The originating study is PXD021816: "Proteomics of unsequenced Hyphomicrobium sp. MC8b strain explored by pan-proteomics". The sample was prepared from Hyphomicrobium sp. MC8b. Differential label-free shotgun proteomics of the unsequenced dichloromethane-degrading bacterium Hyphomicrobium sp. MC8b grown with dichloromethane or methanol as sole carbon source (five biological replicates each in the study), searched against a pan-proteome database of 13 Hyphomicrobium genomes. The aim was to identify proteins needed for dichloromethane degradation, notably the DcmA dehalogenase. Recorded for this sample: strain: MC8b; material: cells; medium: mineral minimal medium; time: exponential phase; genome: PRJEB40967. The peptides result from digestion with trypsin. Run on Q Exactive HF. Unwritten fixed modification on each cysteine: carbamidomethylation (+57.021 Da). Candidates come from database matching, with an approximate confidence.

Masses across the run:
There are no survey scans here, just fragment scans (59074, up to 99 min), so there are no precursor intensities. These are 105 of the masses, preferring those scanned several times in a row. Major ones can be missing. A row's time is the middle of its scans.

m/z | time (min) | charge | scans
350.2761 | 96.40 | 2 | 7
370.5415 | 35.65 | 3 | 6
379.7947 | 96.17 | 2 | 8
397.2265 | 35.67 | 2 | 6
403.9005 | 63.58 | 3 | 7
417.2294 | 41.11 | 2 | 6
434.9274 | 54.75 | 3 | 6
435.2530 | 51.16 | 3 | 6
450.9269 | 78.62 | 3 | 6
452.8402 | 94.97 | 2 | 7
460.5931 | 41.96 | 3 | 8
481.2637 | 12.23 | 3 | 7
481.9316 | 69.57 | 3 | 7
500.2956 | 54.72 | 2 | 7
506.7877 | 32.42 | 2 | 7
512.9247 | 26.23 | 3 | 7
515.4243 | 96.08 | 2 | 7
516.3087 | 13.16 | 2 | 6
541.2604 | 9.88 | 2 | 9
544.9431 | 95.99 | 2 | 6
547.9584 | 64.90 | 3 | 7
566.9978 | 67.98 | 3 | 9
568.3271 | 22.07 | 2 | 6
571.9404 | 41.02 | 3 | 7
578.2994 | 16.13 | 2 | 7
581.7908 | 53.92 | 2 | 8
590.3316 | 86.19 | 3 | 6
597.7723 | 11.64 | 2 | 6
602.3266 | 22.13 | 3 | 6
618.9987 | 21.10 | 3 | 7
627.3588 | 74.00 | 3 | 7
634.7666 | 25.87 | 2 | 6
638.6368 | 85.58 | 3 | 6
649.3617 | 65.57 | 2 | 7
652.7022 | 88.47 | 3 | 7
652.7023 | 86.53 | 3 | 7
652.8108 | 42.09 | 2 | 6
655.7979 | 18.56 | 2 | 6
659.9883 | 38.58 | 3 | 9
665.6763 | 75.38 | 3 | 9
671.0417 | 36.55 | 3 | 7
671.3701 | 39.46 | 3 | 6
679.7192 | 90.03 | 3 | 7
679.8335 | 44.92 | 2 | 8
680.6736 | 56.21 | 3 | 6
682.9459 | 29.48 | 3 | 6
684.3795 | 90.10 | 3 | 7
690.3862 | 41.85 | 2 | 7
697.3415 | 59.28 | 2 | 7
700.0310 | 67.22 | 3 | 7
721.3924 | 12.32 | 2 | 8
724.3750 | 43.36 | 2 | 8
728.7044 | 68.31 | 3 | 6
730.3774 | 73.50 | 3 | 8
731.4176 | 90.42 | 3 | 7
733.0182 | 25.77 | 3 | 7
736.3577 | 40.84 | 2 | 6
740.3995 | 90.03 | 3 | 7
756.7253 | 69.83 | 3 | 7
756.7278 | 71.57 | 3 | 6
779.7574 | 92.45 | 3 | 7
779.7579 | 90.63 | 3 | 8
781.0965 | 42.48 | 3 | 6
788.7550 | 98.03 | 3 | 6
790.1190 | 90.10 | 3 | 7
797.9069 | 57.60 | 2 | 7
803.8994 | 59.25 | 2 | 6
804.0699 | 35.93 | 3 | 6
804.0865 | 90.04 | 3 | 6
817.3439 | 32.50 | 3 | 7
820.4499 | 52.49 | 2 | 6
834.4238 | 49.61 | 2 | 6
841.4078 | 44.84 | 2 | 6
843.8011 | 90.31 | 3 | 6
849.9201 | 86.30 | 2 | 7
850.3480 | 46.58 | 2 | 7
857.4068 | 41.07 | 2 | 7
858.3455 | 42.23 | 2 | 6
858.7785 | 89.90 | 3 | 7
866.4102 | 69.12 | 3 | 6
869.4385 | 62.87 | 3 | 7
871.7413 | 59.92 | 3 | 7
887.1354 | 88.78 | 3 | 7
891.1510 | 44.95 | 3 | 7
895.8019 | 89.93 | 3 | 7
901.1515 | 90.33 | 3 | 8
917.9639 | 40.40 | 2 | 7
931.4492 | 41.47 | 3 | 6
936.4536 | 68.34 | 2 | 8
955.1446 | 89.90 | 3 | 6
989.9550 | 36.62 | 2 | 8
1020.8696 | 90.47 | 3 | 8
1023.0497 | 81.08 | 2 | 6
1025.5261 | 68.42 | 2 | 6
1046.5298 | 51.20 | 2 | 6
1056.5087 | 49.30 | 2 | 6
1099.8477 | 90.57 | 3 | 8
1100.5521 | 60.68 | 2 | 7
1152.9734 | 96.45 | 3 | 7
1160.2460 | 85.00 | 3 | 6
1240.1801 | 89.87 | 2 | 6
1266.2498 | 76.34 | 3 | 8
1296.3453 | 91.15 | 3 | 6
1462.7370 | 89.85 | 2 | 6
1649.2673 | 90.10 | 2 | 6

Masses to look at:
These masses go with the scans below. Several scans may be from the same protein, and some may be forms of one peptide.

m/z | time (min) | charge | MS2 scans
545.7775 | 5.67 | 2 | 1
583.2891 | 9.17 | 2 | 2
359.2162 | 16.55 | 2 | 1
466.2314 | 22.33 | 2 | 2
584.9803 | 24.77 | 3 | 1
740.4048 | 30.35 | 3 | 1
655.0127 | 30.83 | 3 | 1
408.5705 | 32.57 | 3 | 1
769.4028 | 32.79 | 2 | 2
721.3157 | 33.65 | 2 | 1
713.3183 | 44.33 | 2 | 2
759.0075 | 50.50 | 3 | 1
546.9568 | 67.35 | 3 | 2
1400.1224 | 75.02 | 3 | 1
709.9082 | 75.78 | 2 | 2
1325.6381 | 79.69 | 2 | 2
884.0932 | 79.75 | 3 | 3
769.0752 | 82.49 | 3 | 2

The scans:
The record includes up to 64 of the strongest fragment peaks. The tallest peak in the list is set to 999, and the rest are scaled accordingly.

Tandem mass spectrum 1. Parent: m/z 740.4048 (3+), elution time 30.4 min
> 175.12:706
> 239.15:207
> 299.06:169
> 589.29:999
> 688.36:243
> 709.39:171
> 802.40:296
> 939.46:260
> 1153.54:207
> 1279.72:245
Annotated peaks:
y1 +R: 175.12
y5: 589.29
y6 +V: 688.36
y7 +N: 802.40
y8 +H: 939.46
y10 +VD: 1153.54
b12: 1279.72
b2-NH3: 239.15
First choice: VRAPEKTLAVVDHNVPTTDR selected as M+1
Reliability: probable
Source protein: 3-isopropylmalate dehydratase large subunit (leuC, A0A1I7NT87, Hyphomicrobium facile)

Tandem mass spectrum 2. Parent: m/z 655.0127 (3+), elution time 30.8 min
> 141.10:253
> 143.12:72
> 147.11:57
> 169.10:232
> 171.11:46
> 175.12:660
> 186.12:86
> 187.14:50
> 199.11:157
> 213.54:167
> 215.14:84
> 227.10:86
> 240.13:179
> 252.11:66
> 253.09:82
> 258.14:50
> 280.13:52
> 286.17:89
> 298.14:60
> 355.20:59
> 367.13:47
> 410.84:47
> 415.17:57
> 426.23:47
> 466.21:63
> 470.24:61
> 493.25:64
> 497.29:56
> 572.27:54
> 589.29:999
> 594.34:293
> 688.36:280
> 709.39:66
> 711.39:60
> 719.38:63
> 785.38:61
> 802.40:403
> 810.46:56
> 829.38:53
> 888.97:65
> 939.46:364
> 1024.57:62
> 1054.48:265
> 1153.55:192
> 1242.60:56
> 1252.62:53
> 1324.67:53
Annotated peaks:
y1 +R: 175.12
y5: 589.29
y6 +V: 688.36
y7 +N: 802.40
y8 +H: 939.46
y8^2+: 470.24
y9 +D: 1054.48
y10 +V: 1153.55
y11 +V: 1252.62
b2 +AP: 169.10
b3 +E: 298.14
b4 +K: 426.23
b7 +TLA: 711.39
b8 +V: 810.46
b10 +VD: 1024.57
y5-NH3: 572.27
y7-NH3: 785.38
y16-H2O^2+: 888.97
b3-H2O: 280.13
a2: 141.10
internal AV-CO: 143.12
internal AV: 171.11
internal TL-CO: 187.14
internal PT: 199.11
internal TL: 215.14
internal PE: 227.10
internal EK-H2O: 240.13
internal HN: 252.11
internal DH: 253.09
internal EK: 258.14
internal TLA: 286.17
internal PEK: 355.20
internal DHN: 367.13
internal VDHN: 466.21
First choice: APEKTLAVVDHNVPTTDR
Reliability: secure
Source protein: 3-isopropylmalate dehydratase large subunit (leuC, A0A1I7NT87, Hyphomicrobium facile)

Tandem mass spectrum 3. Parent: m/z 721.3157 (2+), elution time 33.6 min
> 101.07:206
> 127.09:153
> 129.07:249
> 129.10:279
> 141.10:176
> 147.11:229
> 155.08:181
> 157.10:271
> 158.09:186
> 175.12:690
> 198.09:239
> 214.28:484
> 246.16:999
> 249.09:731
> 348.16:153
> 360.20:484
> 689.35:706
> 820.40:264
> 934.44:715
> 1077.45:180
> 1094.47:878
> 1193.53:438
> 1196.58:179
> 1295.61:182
Annotated peaks:
y1 +R: 175.12
y2 +A: 246.16
y4 +GG: 360.20
y7 +SIE: 689.35
y8 +M: 820.40
y9 +N: 934.44
y10 +C: 1094.47
y11 +V: 1193.53
b2 +M(+15.99)T: 249.09
b3 +V: 348.16
y1-NH3: 158.09
y10-NH3: 1077.45
internal GA-CO: 101.07
internal GA: 129.07
First choice: M(+15.99)TVCNMSIEGGAR
Reliability: secure
Source protein: 3-isopropylmalate dehydratase large subunit (leuC, A0A1I7NT87, Hyphomicrobium facile)

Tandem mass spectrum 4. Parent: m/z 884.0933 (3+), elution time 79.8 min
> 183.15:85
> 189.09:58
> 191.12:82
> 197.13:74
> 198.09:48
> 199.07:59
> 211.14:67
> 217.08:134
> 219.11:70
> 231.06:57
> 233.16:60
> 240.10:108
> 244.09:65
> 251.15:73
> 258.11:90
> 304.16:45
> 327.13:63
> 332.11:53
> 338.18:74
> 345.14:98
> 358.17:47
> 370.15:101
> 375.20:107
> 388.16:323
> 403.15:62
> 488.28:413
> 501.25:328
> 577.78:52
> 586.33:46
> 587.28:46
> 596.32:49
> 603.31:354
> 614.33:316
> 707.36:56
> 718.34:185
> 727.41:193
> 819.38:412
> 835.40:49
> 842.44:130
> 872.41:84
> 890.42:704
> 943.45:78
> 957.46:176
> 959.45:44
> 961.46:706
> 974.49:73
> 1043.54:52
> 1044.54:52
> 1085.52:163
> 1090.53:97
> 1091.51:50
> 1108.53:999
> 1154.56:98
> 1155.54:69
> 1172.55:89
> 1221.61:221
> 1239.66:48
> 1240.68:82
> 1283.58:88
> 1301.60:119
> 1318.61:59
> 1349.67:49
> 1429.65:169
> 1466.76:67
Annotated peaks:
y2 +ER: 304.16
y3 +A: 375.20
y4 +I: 488.28
y5 +D: 603.31
y6 +D: 718.34
y7 +T: 819.38
y8 +A: 890.42
y9 +A: 961.46
y10 +F: 1108.53
y11 +I: 1221.61
y12 +Q: 1349.67
y3-NH3: 358.17
y8-H2O: 872.41
y9-H2O: 943.45
y10-NH3: 1091.51
b14-H2O^2+: 835.40
a3: 388.16
internal TD-CO: 189.09
internal FA-CO: 191.12
internal TD-H2O: 199.07
internal TD: 217.08
internal FA: 219.11
internal DD: 231.06
internal EQ-H2O: 240.10
internal DQ: 244.09
internal HL: 251.15
internal EQ: 258.11
internal TDD: 332.11
internal ATDD: 403.15
First choice: DYHLLLDEQGDQIFAATDDIAER selected as M+2
Reliability: secure
Source protein: Starvation-inducible DNA-binding protein (SAMN04488557_3005, A0A1I7NR74, Hyphomicrobium facile)

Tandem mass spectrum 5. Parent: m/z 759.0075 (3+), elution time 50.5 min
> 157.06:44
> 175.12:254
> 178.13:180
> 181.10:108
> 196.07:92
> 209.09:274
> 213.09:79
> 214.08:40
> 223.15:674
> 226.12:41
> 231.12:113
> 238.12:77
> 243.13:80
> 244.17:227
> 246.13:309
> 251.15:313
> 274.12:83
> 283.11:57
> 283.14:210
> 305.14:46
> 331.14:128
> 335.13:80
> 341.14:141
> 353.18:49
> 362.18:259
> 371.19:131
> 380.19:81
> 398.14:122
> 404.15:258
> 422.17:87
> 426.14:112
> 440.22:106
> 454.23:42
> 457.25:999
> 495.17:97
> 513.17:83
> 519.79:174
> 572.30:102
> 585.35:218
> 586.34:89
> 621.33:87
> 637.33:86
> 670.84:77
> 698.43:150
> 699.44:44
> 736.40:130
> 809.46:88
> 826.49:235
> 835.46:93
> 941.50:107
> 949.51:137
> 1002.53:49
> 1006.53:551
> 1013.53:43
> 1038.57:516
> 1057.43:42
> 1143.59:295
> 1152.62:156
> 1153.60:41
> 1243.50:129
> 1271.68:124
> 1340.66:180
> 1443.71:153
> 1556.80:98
Annotated peaks:
y1 +R: 175.12
y4 +PGQ: 457.25
y5 +K: 585.35
y6 +L: 698.43
y7 +Q: 826.49
y8 +D: 941.50
y9 +P: 1038.57
y9^2+: 519.79
y10 +N: 1152.62
y12 +GM: 1340.66
y12^2+: 670.84
y4-NH3: 440.22
y7-NH3: 809.46
b2-H2O: 209.09
b4-H2O: 426.14
b5-H2O: 513.17
internal PGQ: 283.14
internal CLG: 331.14
internal PDQ: 341.14
internal PDQL: 454.23
First choice: EPGCSMCLGMNPDQLKPGQR
Reliability: probable
Source protein: 3-isopropylmalate dehydratase large subunit (leuC, A0A1I7NT87, Hyphomicrobium facile)

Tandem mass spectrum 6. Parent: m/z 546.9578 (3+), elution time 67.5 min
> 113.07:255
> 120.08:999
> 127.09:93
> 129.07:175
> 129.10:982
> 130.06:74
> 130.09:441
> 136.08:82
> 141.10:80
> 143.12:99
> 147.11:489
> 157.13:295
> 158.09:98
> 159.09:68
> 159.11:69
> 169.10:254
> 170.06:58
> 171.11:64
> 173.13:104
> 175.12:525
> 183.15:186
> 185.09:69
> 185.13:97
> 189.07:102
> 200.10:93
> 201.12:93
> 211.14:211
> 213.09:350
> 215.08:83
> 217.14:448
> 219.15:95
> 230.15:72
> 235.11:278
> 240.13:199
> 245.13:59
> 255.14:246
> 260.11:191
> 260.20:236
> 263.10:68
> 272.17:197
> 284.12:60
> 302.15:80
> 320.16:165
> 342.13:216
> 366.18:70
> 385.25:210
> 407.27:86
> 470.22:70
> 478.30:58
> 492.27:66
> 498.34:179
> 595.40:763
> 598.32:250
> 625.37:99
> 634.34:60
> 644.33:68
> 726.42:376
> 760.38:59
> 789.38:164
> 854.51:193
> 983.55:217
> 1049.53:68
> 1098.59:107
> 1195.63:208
Annotated peaks:
y1 +K: 147.11
y2 +L: 260.20
y3 +F: 407.27
y4 +A: 478.30
y5 +F: 625.37
y6 +T: 726.42
y7 +K: 854.51
y8 +E: 983.55
y8^2+: 492.27
y9 +D: 1098.59
y10 +P: 1195.63
y10^2+: 598.32
b2 +AG: 129.07
b3 +M: 260.11
y1-H2O: 129.10
y1-NH3: 130.09
internal APD: 284.12
internal GMI: 302.15
internal TFA: 320.16
internal PDE: 342.13
internal FAF: 366.18
internal PDEK: 470.22
imm. F: 120.08
First choice: AGMIAPDEKTFAFLK
Reliability: uncertain
Competing matches: AGMIAPDEKTFAFIK (uncertain)
Source protein: 3-isopropylmalate dehydratase large subunit (leuC, A0A1I7NT87, Hyphomicrobium facile)

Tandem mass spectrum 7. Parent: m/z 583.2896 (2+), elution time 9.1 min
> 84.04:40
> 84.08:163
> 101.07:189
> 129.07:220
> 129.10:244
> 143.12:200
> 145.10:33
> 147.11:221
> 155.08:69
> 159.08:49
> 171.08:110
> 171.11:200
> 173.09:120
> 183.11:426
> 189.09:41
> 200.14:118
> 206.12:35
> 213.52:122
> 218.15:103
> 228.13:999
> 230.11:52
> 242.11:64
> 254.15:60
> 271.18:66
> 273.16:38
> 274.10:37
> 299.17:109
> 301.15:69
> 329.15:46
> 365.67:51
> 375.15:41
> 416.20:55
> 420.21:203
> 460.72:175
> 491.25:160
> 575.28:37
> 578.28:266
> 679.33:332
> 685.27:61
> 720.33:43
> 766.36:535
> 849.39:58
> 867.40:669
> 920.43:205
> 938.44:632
Annotated peaks: no ion series assigned
First choice: unidentified

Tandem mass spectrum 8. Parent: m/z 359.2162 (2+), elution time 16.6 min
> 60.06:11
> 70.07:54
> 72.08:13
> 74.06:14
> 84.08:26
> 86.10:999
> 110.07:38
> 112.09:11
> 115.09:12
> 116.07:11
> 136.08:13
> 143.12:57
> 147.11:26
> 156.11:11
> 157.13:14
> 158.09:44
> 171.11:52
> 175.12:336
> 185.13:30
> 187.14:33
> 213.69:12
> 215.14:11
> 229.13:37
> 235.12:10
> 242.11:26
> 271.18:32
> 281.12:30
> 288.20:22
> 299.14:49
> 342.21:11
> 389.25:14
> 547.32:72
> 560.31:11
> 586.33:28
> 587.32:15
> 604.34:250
Annotated peaks:
y1 +R: 175.12
y2 +L: 288.20
y3 +T: 389.25
y5 +GT: 547.32
y6 +G: 604.34
b2 +IG: 171.11
y1-NH3: 158.09
y2-NH3: 271.18
y6-H2O: 586.33
y6-NH3: 587.32
a2: 143.12
internal TL-CO: 187.14
internal TL: 215.14
imm. T: 74.06
imm. L/I: 86.10
imm. R-NH3: 112.09
First choice: IGGTTLR
Reliability: secure
Source protein: Starvation-inducible DNA-binding protein (SAMN04488557_3005, A0A1I7NR74, Hyphomicrobium facile)

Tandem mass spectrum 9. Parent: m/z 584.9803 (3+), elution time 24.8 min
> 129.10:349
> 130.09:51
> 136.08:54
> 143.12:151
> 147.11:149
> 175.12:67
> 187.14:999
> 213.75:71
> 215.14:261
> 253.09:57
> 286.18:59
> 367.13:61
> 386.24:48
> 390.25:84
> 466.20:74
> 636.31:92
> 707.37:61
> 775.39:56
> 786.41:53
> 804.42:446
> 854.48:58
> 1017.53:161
Annotated peaks:
y1 +K: 147.11
y3 +RS: 390.25
y6 +TTD: 707.37
y7 +P: 804.42
y9 +NV: 1017.53
b2 +TL: 215.14
b3 +A: 286.18
y1-H2O: 129.10
y1-NH3: 130.09
y7-H2O: 786.41
a2: 187.14
internal DH: 253.09
internal DHN: 367.13
internal VDHN: 466.20
First choice: TLAVVDHNVPTTDRSK
Reliability: probable
Source protein: 3-isopropylmalate dehydratase large subunit (leuC, A0A1I7NT87, Hyphomicrobium facile)

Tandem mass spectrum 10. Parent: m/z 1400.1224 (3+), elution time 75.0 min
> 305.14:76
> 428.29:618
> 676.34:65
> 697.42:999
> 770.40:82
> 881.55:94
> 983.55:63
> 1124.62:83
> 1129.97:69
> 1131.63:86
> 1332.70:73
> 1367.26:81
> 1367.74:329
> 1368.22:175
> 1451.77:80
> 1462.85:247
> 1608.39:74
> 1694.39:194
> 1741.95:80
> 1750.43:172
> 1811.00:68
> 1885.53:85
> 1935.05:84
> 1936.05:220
Annotated peaks: no ion series assigned
First choice: no reliable match

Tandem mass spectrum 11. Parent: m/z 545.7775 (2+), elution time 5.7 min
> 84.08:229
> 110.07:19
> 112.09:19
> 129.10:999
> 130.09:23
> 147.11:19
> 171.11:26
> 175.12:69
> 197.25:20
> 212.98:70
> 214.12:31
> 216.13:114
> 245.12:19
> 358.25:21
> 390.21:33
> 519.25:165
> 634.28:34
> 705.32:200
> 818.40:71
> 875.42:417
Annotated peaks:
y1 +R: 175.12
y3 +QS: 390.21
y4 +E: 519.25
y5 +D: 634.28
y6 +A: 705.32
y7 +I: 818.40
y8 +G: 875.42
b2 +SK: 216.13
y2-NH3: 245.12
internal GI: 171.11
imm. K-NH3: 84.08
imm. R-NH3: 112.09
First choice: SKGIADEQSR
Reliability: secure
Source protein: 3-isopropylmalate dehydratase large subunit (leuC, A0A1I7NT87, Hyphomicrobium facile)

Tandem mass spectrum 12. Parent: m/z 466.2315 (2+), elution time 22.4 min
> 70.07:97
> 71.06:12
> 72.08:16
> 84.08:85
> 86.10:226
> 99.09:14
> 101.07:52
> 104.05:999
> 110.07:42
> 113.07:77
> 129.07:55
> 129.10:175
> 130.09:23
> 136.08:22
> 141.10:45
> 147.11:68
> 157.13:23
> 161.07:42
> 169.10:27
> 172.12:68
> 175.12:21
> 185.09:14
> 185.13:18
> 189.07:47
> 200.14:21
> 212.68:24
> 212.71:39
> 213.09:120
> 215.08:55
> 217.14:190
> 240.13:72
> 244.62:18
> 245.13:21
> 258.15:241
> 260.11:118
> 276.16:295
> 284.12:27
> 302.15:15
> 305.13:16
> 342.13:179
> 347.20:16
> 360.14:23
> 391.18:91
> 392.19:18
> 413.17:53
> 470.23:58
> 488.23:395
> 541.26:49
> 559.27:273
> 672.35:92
Annotated peaks:
y1 +K: 147.11
y2 +E: 276.16
y3 +D: 391.18
y4 +P: 488.23
y4^2+: 244.62
y5 +A: 559.27
y6 +I: 672.35
b2 +AG: 129.07
b3 +M: 260.11
y1-H2O: 129.10
y1-NH3: 130.09
y2-H2O: 258.15
y4-H2O: 470.23
y5-H2O: 541.26
a2: 101.07
internal AP-CO: 141.10
internal IA-CO: 157.13
internal GM-CO: 161.07
internal AP: 169.10
internal PD-CO: 185.09
internal IA: 185.13
internal GM: 189.07
internal PD: 213.09
internal MI-CO: 217.14
internal MI: 245.13
internal APD: 284.12
internal GMI: 302.15
internal PDE: 342.13
internal APDE: 413.17
imm. P: 70.07
imm. K-NH3: 84.08
imm. L/I: 86.10
imm. M: 104.05
First choice: AGMIAPDEK
Reliability: secure
Source protein: 3-isopropylmalate dehydratase large subunit (leuC, A0A1I7NT87, Hyphomicrobium facile)

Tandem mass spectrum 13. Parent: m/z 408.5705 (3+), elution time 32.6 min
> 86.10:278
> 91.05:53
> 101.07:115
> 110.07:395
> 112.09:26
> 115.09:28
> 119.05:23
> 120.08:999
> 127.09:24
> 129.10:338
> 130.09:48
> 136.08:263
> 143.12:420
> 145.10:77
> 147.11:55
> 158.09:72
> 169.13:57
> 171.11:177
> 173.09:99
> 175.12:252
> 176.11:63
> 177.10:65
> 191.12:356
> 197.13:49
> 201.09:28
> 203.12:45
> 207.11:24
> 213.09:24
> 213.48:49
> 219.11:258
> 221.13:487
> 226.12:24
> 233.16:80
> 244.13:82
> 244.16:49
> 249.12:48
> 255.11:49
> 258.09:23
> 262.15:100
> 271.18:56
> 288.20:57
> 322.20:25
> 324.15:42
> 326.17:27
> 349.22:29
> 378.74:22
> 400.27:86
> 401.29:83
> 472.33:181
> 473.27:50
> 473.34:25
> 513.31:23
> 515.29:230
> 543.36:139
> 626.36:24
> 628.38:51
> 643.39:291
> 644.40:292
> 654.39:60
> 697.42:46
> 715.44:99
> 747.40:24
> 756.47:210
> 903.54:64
Annotated peaks:
y1 +K: 147.11
y2 +P: 244.16
y4 +DR: 515.29
y5 +K: 643.39
y5^2+: 322.20
y6 +L: 756.47
y6^2+: 378.74
y7 +F: 903.54
b2 +TF: 249.12
y1-H2O: 129.10
y1-NH3: 130.09
y5-NH3: 626.36
a2: 221.13
internal LKDR: 513.31
imm. L/I: 86.10
imm. R-NH3: 112.09
imm. F: 120.08
First choice: TFAFLKDRPK selected as M+1
Reliability: uncertain
Competing matches: TFAFIKDRPK selected as M+1 (uncertain)
Source protein: 3-isopropylmalate dehydratase large subunit (leuC, A0A1I7NT87, Hyphomicrobium facile)

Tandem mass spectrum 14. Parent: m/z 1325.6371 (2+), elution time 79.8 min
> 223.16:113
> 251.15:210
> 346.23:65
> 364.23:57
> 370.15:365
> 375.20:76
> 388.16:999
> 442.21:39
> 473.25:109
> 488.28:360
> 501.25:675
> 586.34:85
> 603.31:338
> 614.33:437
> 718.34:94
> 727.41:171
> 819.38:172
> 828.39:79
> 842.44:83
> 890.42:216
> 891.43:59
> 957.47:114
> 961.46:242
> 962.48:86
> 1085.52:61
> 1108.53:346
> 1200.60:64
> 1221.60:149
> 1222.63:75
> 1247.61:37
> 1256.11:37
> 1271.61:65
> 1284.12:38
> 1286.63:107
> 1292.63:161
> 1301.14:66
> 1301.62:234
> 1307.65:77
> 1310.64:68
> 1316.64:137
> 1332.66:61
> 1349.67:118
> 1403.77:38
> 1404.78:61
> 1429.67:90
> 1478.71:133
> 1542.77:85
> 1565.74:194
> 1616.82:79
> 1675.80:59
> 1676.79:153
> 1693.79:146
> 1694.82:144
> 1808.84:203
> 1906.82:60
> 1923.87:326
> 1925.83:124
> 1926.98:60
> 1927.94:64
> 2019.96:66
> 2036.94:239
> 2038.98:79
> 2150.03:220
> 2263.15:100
Annotated peaks:
y3 +AER: 375.20
y4 +I: 488.28
y5 +D: 603.31
y6 +D: 718.34
y7 +T: 819.38
y8 +A: 890.42
y9 +A: 961.46
y10 +F: 1108.53
y12 +QI: 1349.67
a3: 388.16
internal HLL: 364.23
First choice: DYHLLLDEQGDQIFAATDDIAER selected as M+2
Reliability: probable
Source protein: Starvation-inducible DNA-binding protein (SAMN04488557_3005, A0A1I7NR74, Hyphomicrobium facile)

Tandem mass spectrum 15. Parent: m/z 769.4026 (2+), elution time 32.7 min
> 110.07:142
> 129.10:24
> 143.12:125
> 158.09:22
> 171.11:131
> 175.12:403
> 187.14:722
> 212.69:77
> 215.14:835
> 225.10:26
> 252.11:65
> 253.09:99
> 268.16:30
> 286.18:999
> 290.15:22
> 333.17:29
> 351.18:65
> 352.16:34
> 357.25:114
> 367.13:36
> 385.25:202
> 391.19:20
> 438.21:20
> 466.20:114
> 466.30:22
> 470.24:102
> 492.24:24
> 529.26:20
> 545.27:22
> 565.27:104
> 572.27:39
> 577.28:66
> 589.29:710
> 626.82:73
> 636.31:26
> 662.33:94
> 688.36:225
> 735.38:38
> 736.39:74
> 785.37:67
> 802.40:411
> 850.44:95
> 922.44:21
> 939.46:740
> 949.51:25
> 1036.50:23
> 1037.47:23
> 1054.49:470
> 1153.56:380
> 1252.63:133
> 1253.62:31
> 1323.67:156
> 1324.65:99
Compared with scan 9, the neutral mass is about 215.13 Da lighter. Recurring here: scan 9's b2 and b3. Shifted by that mass: scan 9's y3 to 175.12 (y1 here), y6 to 492.24 (y4 here), y7 to 589.29 (y5 here), y9 to 802.40 (y7 here).
Annotated peaks:
y1 +R: 175.12
y2 +D: 290.15
y3 +T: 391.19
y4 +T: 492.24
y5 +P: 589.29
y6 +V: 688.36
y7 +N: 802.40
y8 +H: 939.46
y8^2+: 470.24
y9 +D: 1054.49
y10 +V: 1153.56
y10^2+: 577.28
y11 +V: 1252.63
y11^2+: 626.82
y12 +A: 1323.67
y12^2+: 662.33
b2 +TL: 215.14
b3 +A: 286.18
b4 +V: 385.25
b7 +VDH: 736.39
b8 +N: 850.44
b9 +V: 949.51
y1-NH3: 158.09
y5-NH3: 572.27
y8-NH3: 922.44
y9-NH3: 1037.47
b3-H2O: 268.16
b5-H2O: 466.30
a2: 187.14
a4: 357.25
internal AV-CO: 143.12
internal AV: 171.11
internal DH-CO: 225.10
internal HN: 252.11
internal DH: 253.09
internal HNV: 351.18
internal VDH: 352.16
internal DHN: 367.13
internal VDHN: 466.20
imm. H: 110.07
First choice: TLAVVDHNVPTTDR
Reliability: secure
Source protein: 3-isopropylmalate dehydratase large subunit (leuC, A0A1I7NT87, Hyphomicrobium facile)

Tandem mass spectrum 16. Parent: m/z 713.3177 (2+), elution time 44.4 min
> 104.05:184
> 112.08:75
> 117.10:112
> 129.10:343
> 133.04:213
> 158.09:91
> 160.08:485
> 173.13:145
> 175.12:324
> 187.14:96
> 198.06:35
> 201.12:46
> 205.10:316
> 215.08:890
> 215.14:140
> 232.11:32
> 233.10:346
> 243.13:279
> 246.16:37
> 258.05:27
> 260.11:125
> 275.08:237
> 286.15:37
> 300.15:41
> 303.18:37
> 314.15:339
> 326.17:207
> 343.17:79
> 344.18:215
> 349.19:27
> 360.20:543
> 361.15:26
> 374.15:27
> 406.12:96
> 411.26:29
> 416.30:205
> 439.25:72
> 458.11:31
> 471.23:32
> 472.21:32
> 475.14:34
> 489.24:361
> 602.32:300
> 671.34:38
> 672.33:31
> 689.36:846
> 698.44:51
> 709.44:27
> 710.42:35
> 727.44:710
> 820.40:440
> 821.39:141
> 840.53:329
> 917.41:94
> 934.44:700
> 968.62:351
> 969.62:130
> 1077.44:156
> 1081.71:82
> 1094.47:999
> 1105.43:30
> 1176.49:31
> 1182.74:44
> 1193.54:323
Compared with scan 3, this peptide measures about 16.00 Da lighter. Shared peaks include scan 3's y1, y2, y4, y7, y8, y9, y10 and y11. Shifted by that mass: scan 3's b2 to 233.10.
Annotated peaks:
y1 +R: 175.12
y2 +A: 246.16
y3 +G: 303.18
y4 +G: 360.20
y5 +E: 489.24
y6 +I: 602.32
y7 +S: 689.36
y8 +M: 820.40
y9 +N: 934.44
y10 +C: 1094.47
y11 +V: 1193.54
b2 +MT: 233.10
y1-NH3: 158.09
y3-NH3: 286.15
y4-NH3: 343.17
y5-H2O: 471.23
y5-NH3: 472.21
y7-H2O: 671.34
y7-NH3: 672.33
y9-NH3: 917.41
y10-NH3: 1077.44
b2-H2O: 215.08
b3-H2O: 314.15
a2: 205.10
internal TV-CO: 173.13
internal TV: 201.12
internal VC-CO: 232.11
internal VC: 260.11
internal CN: 275.08
internal IEG: 300.15
internal TVC: 361.15
internal VCN: 374.15
internal CNM: 406.12
imm. M: 104.05
imm. C(cam): 133.04
First choice: MTVCNMSIEGGAR
Reliability: secure
Source protein: 3-isopropylmalate dehydratase large subunit (leuC, A0A1I7NT87, Hyphomicrobium facile)
Likely interfering peptide: IETIKIPVDKIR (2+), giving b2 243.13, b3 344.18, y3 416.30, b6 698.44, y6 727.44, y7 840.53, y8 968.62, y9 1081.71

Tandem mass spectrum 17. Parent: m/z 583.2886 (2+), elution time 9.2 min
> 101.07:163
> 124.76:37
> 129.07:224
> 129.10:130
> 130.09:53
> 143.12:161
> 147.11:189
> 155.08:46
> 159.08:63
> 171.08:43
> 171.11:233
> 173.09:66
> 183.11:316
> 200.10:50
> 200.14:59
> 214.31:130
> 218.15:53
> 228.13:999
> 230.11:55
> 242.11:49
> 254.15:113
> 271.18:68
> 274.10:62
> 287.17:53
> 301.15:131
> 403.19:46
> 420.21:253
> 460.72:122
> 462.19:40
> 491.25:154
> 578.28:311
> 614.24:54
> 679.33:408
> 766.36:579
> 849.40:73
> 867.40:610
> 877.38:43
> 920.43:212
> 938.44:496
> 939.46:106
Annotated peaks: no ion series assigned
First choice: unknown

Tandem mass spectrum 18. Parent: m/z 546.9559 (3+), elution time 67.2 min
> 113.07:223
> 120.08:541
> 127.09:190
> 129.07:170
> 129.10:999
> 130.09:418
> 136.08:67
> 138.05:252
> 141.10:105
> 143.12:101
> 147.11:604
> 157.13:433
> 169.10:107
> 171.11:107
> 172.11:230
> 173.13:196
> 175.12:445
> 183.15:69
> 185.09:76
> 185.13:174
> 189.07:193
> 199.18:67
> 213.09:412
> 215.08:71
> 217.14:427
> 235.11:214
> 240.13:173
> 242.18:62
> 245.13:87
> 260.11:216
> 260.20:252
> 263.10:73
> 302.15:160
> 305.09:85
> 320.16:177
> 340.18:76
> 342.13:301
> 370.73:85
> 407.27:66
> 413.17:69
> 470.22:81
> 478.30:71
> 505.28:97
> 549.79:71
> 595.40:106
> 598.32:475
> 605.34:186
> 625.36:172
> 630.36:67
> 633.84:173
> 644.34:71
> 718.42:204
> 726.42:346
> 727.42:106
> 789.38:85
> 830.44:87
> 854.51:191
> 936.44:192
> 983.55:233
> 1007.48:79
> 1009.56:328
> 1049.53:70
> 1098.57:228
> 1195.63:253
Annotated peaks:
y1 +K: 147.11
y2 +L: 260.20
y3 +F: 407.27
y4 +A: 478.30
y5 +F: 625.36
y6 +T: 726.42
y7 +K: 854.51
y8 +E: 983.55
y9 +D: 1098.57
y9^2+: 549.79
y10 +P: 1195.63
y10^2+: 598.32
y11^2+ +A: 633.84
b2 +AG: 129.07
b3 +M: 260.11
y1-H2O: 129.10
y1-NH3: 130.09
y2-H2O: 242.18
internal GMI: 302.15
internal TFA: 320.16
internal PDE: 342.13
internal PDEK: 470.22
imm. F: 120.08
First choice: AGMIAPDEKTFAFLK
Reliability: uncertain
Competing matches: AGMIAPDEKTFAFIK (uncertain)
Source protein: 3-isopropylmalate dehydratase large subunit (leuC, A0A1I7NT87, Hyphomicrobium facile)

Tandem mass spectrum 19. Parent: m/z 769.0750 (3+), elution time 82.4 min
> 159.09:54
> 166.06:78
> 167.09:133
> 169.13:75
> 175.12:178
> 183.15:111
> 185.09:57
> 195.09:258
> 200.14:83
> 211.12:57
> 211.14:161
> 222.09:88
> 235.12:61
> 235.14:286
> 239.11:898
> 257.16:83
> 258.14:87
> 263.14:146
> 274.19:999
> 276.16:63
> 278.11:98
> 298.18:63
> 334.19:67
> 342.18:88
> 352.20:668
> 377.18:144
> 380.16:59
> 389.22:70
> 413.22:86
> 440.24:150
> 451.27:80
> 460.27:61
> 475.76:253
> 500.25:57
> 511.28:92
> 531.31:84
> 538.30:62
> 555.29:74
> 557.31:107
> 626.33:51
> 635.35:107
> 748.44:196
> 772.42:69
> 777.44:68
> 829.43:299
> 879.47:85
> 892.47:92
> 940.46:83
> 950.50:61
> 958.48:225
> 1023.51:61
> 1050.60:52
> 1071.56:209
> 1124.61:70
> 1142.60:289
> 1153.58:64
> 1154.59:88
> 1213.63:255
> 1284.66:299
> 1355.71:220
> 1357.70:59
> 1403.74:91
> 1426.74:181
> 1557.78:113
Annotated peaks:
y1 +R: 175.12
y2 +V: 274.19
y3 +D: 389.22
y6 +HFV: 772.42
y7 +G: 829.43
y8 +E: 958.48
y9 +L: 1071.56
y10 +A: 1142.60
y11 +A: 1213.63
y12 +A: 1284.66
y13 +A: 1355.71
y14 +A: 1426.74
y15 +M: 1557.78
b2 +TH: 239.11
b3 +L: 352.20
b4 +V: 451.27
b5 +S: 538.30
b6 +P: 635.35
b7 +I: 748.44
b8 +M: 879.47
b8^2+: 440.24
b9 +A: 950.50
b9^2+: 475.76
b10^2+ +A: 511.28
y2-NH3: 257.16
y8-H2O: 940.46
y10-H2O: 1124.61
b3-H2O: 334.19
a2: 211.12
internal GH-CO: 167.09
internal PI-CO: 183.15
internal SP: 185.09
internal GH: 195.09
internal PI: 211.14
internal SPI: 298.18
internal PIM: 342.18
internal PIMA: 413.22
internal PIMAAA: 555.29
First choice: THLVSPIMAAAAALEGHFVDVR
Reliability: secure
Source protein: 3-isopropylmalate dehydratase large subunit (leuC, A0A1I7NT87, Hyphomicrobium facile)

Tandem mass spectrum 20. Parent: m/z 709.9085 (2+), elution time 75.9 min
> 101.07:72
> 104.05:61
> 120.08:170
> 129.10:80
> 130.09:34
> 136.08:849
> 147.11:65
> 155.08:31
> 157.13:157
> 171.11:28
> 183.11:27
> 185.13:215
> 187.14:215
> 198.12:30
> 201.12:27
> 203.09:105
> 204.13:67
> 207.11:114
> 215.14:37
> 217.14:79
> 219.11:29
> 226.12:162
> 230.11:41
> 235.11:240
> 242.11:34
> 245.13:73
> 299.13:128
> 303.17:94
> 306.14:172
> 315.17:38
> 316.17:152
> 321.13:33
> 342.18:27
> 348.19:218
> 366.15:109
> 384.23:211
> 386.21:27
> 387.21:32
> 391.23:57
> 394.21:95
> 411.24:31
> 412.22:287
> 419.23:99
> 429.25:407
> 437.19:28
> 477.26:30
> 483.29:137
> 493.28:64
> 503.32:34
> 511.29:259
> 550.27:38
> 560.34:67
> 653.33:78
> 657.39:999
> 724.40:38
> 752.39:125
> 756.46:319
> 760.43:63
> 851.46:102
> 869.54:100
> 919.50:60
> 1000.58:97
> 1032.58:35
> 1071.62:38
Annotated peaks:
y1 +K: 147.11
y5: 503.32
y6 +G: 560.34
y7 +P: 657.39
y8 +V: 756.46
y9 +I: 869.54
y10 +M: 1000.58
y11 +A: 1071.62
b2 +LA: 185.13
b3 +Y: 348.19
b4 +A: 419.23
b5 +M: 550.27
y1-H2O: 129.10
y1-NH3: 130.09
a2: 157.13
a4: 391.23
internal PG: 155.08
internal GL: 171.11
internal AM: 203.09
internal AY-CO: 207.11
internal MI-CO: 217.14
internal AY: 235.11
internal PGS: 242.11
internal MI: 245.13
internal PGSG: 299.13
internal AYA: 306.14
internal GSGL: 315.17
internal AMI: 316.17
internal YAM: 366.15
internal PGSGL: 412.22
internal AYAM: 437.19
internal PGSGLV: 511.29
imm. M: 104.05
imm. Y: 136.08
First choice: LAYAMIVPGSGLVK
Reliability: secure
Source protein: 3-isopropylmalate dehydratase large subunit (leuC, A0A1I7NT87, Hyphomicrobium facile)

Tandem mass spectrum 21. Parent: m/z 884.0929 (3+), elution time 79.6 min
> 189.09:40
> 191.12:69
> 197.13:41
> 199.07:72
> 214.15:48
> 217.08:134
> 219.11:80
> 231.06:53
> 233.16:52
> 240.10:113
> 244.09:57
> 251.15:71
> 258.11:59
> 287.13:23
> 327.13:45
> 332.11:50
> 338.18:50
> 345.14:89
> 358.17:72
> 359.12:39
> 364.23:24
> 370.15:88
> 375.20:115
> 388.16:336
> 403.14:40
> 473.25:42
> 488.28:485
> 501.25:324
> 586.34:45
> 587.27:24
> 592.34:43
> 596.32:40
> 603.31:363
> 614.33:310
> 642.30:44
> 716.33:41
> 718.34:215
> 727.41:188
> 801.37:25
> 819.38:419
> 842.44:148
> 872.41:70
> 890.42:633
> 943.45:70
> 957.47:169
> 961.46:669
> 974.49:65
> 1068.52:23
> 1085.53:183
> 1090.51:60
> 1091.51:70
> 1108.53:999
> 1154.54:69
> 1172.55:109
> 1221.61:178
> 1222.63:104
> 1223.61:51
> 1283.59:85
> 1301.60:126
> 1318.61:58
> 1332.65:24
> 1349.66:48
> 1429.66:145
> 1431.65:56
Annotated peaks:
y3 +AER: 375.20
y4 +I: 488.28
y5 +D: 603.31
y6 +D: 718.34
y7 +T: 819.38
y8 +A: 890.42
y9 +A: 961.46
y10 +F: 1108.53
y11 +I: 1221.61
y12 +Q: 1349.66
y2-NH3: 287.13
y3-NH3: 358.17
y7-H2O: 801.37
y8-H2O: 872.41
y9-H2O: 943.45
y10-H2O: 1090.51
y10-NH3: 1091.51
y12-NH3: 1332.65
a3: 388.16
internal TD-CO: 189.09
internal FA-CO: 191.12
internal TD-H2O: 199.07
internal TD: 217.08
internal FA: 219.11
internal DD: 231.06
internal EQ-H2O: 240.10
internal DQ: 244.09
internal HL: 251.15
internal EQ: 258.11
internal TDD: 332.11
internal HLL: 364.23
internal ATDD: 403.14
First choice: DYHLLLDEQGDQIFAATDDIAER selected as M+2
Reliability: probable
Source protein: Starvation-inducible DNA-binding protein (SAMN04488557_3005, A0A1I7NR74, Hyphomicrobium facile)

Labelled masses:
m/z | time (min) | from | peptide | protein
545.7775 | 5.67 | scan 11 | SKGIADEQSR | leuC
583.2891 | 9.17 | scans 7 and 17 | unassigned | -
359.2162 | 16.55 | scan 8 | IGGTTLR | Starvation-inducible DNA-binding protein (A0A1I7NR74)
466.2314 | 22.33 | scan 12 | AGMIAPDEK | leuC
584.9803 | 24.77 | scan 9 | TLAVVDHNVPTTDRSK | leuC
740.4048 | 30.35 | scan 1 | VRAPEKTLAVVDHNVPTTDR selected as M+1 | leuC
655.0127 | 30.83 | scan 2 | APEKTLAVVDHNVPTTDR | leuC
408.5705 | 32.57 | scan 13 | TFAFLKDRPK selected as M+1 (I or L uncertain) | leuC
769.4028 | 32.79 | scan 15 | TLAVVDHNVPTTDR | leuC
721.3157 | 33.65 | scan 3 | M(+15.99)TVCNMSIEGGAR | leuC
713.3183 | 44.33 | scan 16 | MTVCNMSIEGGAR | leuC
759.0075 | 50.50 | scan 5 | EPGCSMCLGMNPDQLKPGQR | leuC
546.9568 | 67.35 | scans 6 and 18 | AGMIAPDEKTFAFLK (I or L uncertain) | leuC
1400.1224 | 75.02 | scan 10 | unassigned | -
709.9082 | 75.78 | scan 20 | LAYAMIVPGSGLVK | leuC
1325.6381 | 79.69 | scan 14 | DYHLLLDEQGDQIFAATDDIAER selected as M+2 | Starvation-inducible DNA-binding protein (A0A1I7NR74)
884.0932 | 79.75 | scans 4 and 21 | DYHLLLDEQGDQIFAATDDIAER selected as M+2 | Starvation-inducible DNA-binding protein (A0A1I7NR74)
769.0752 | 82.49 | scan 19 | THLVSPIMAAAAALEGHFVDVR | leuC

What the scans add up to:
- Scans 1, 2, 3, 5, 6, 9, 11, 12, 13, 15, 16, 18, 19 and 20: 12 peptides of 3-isopropylmalate dehydratase large subunit (leuC, A0A1I7NT87, Hyphomicrobium facile). These scans cover residues 51-80, 217-248, 371-384, 405-424 and 443-464 of its 467 residues.
- Scans 4, 8, 14 and 21: 2 peptides of Starvation-inducible DNA-binding protein (SAMN04488557_3005, A0A1I7NR74, Hyphomicrobium facile). These scans cover residues 60-82 and 86-92 of its 175 residues.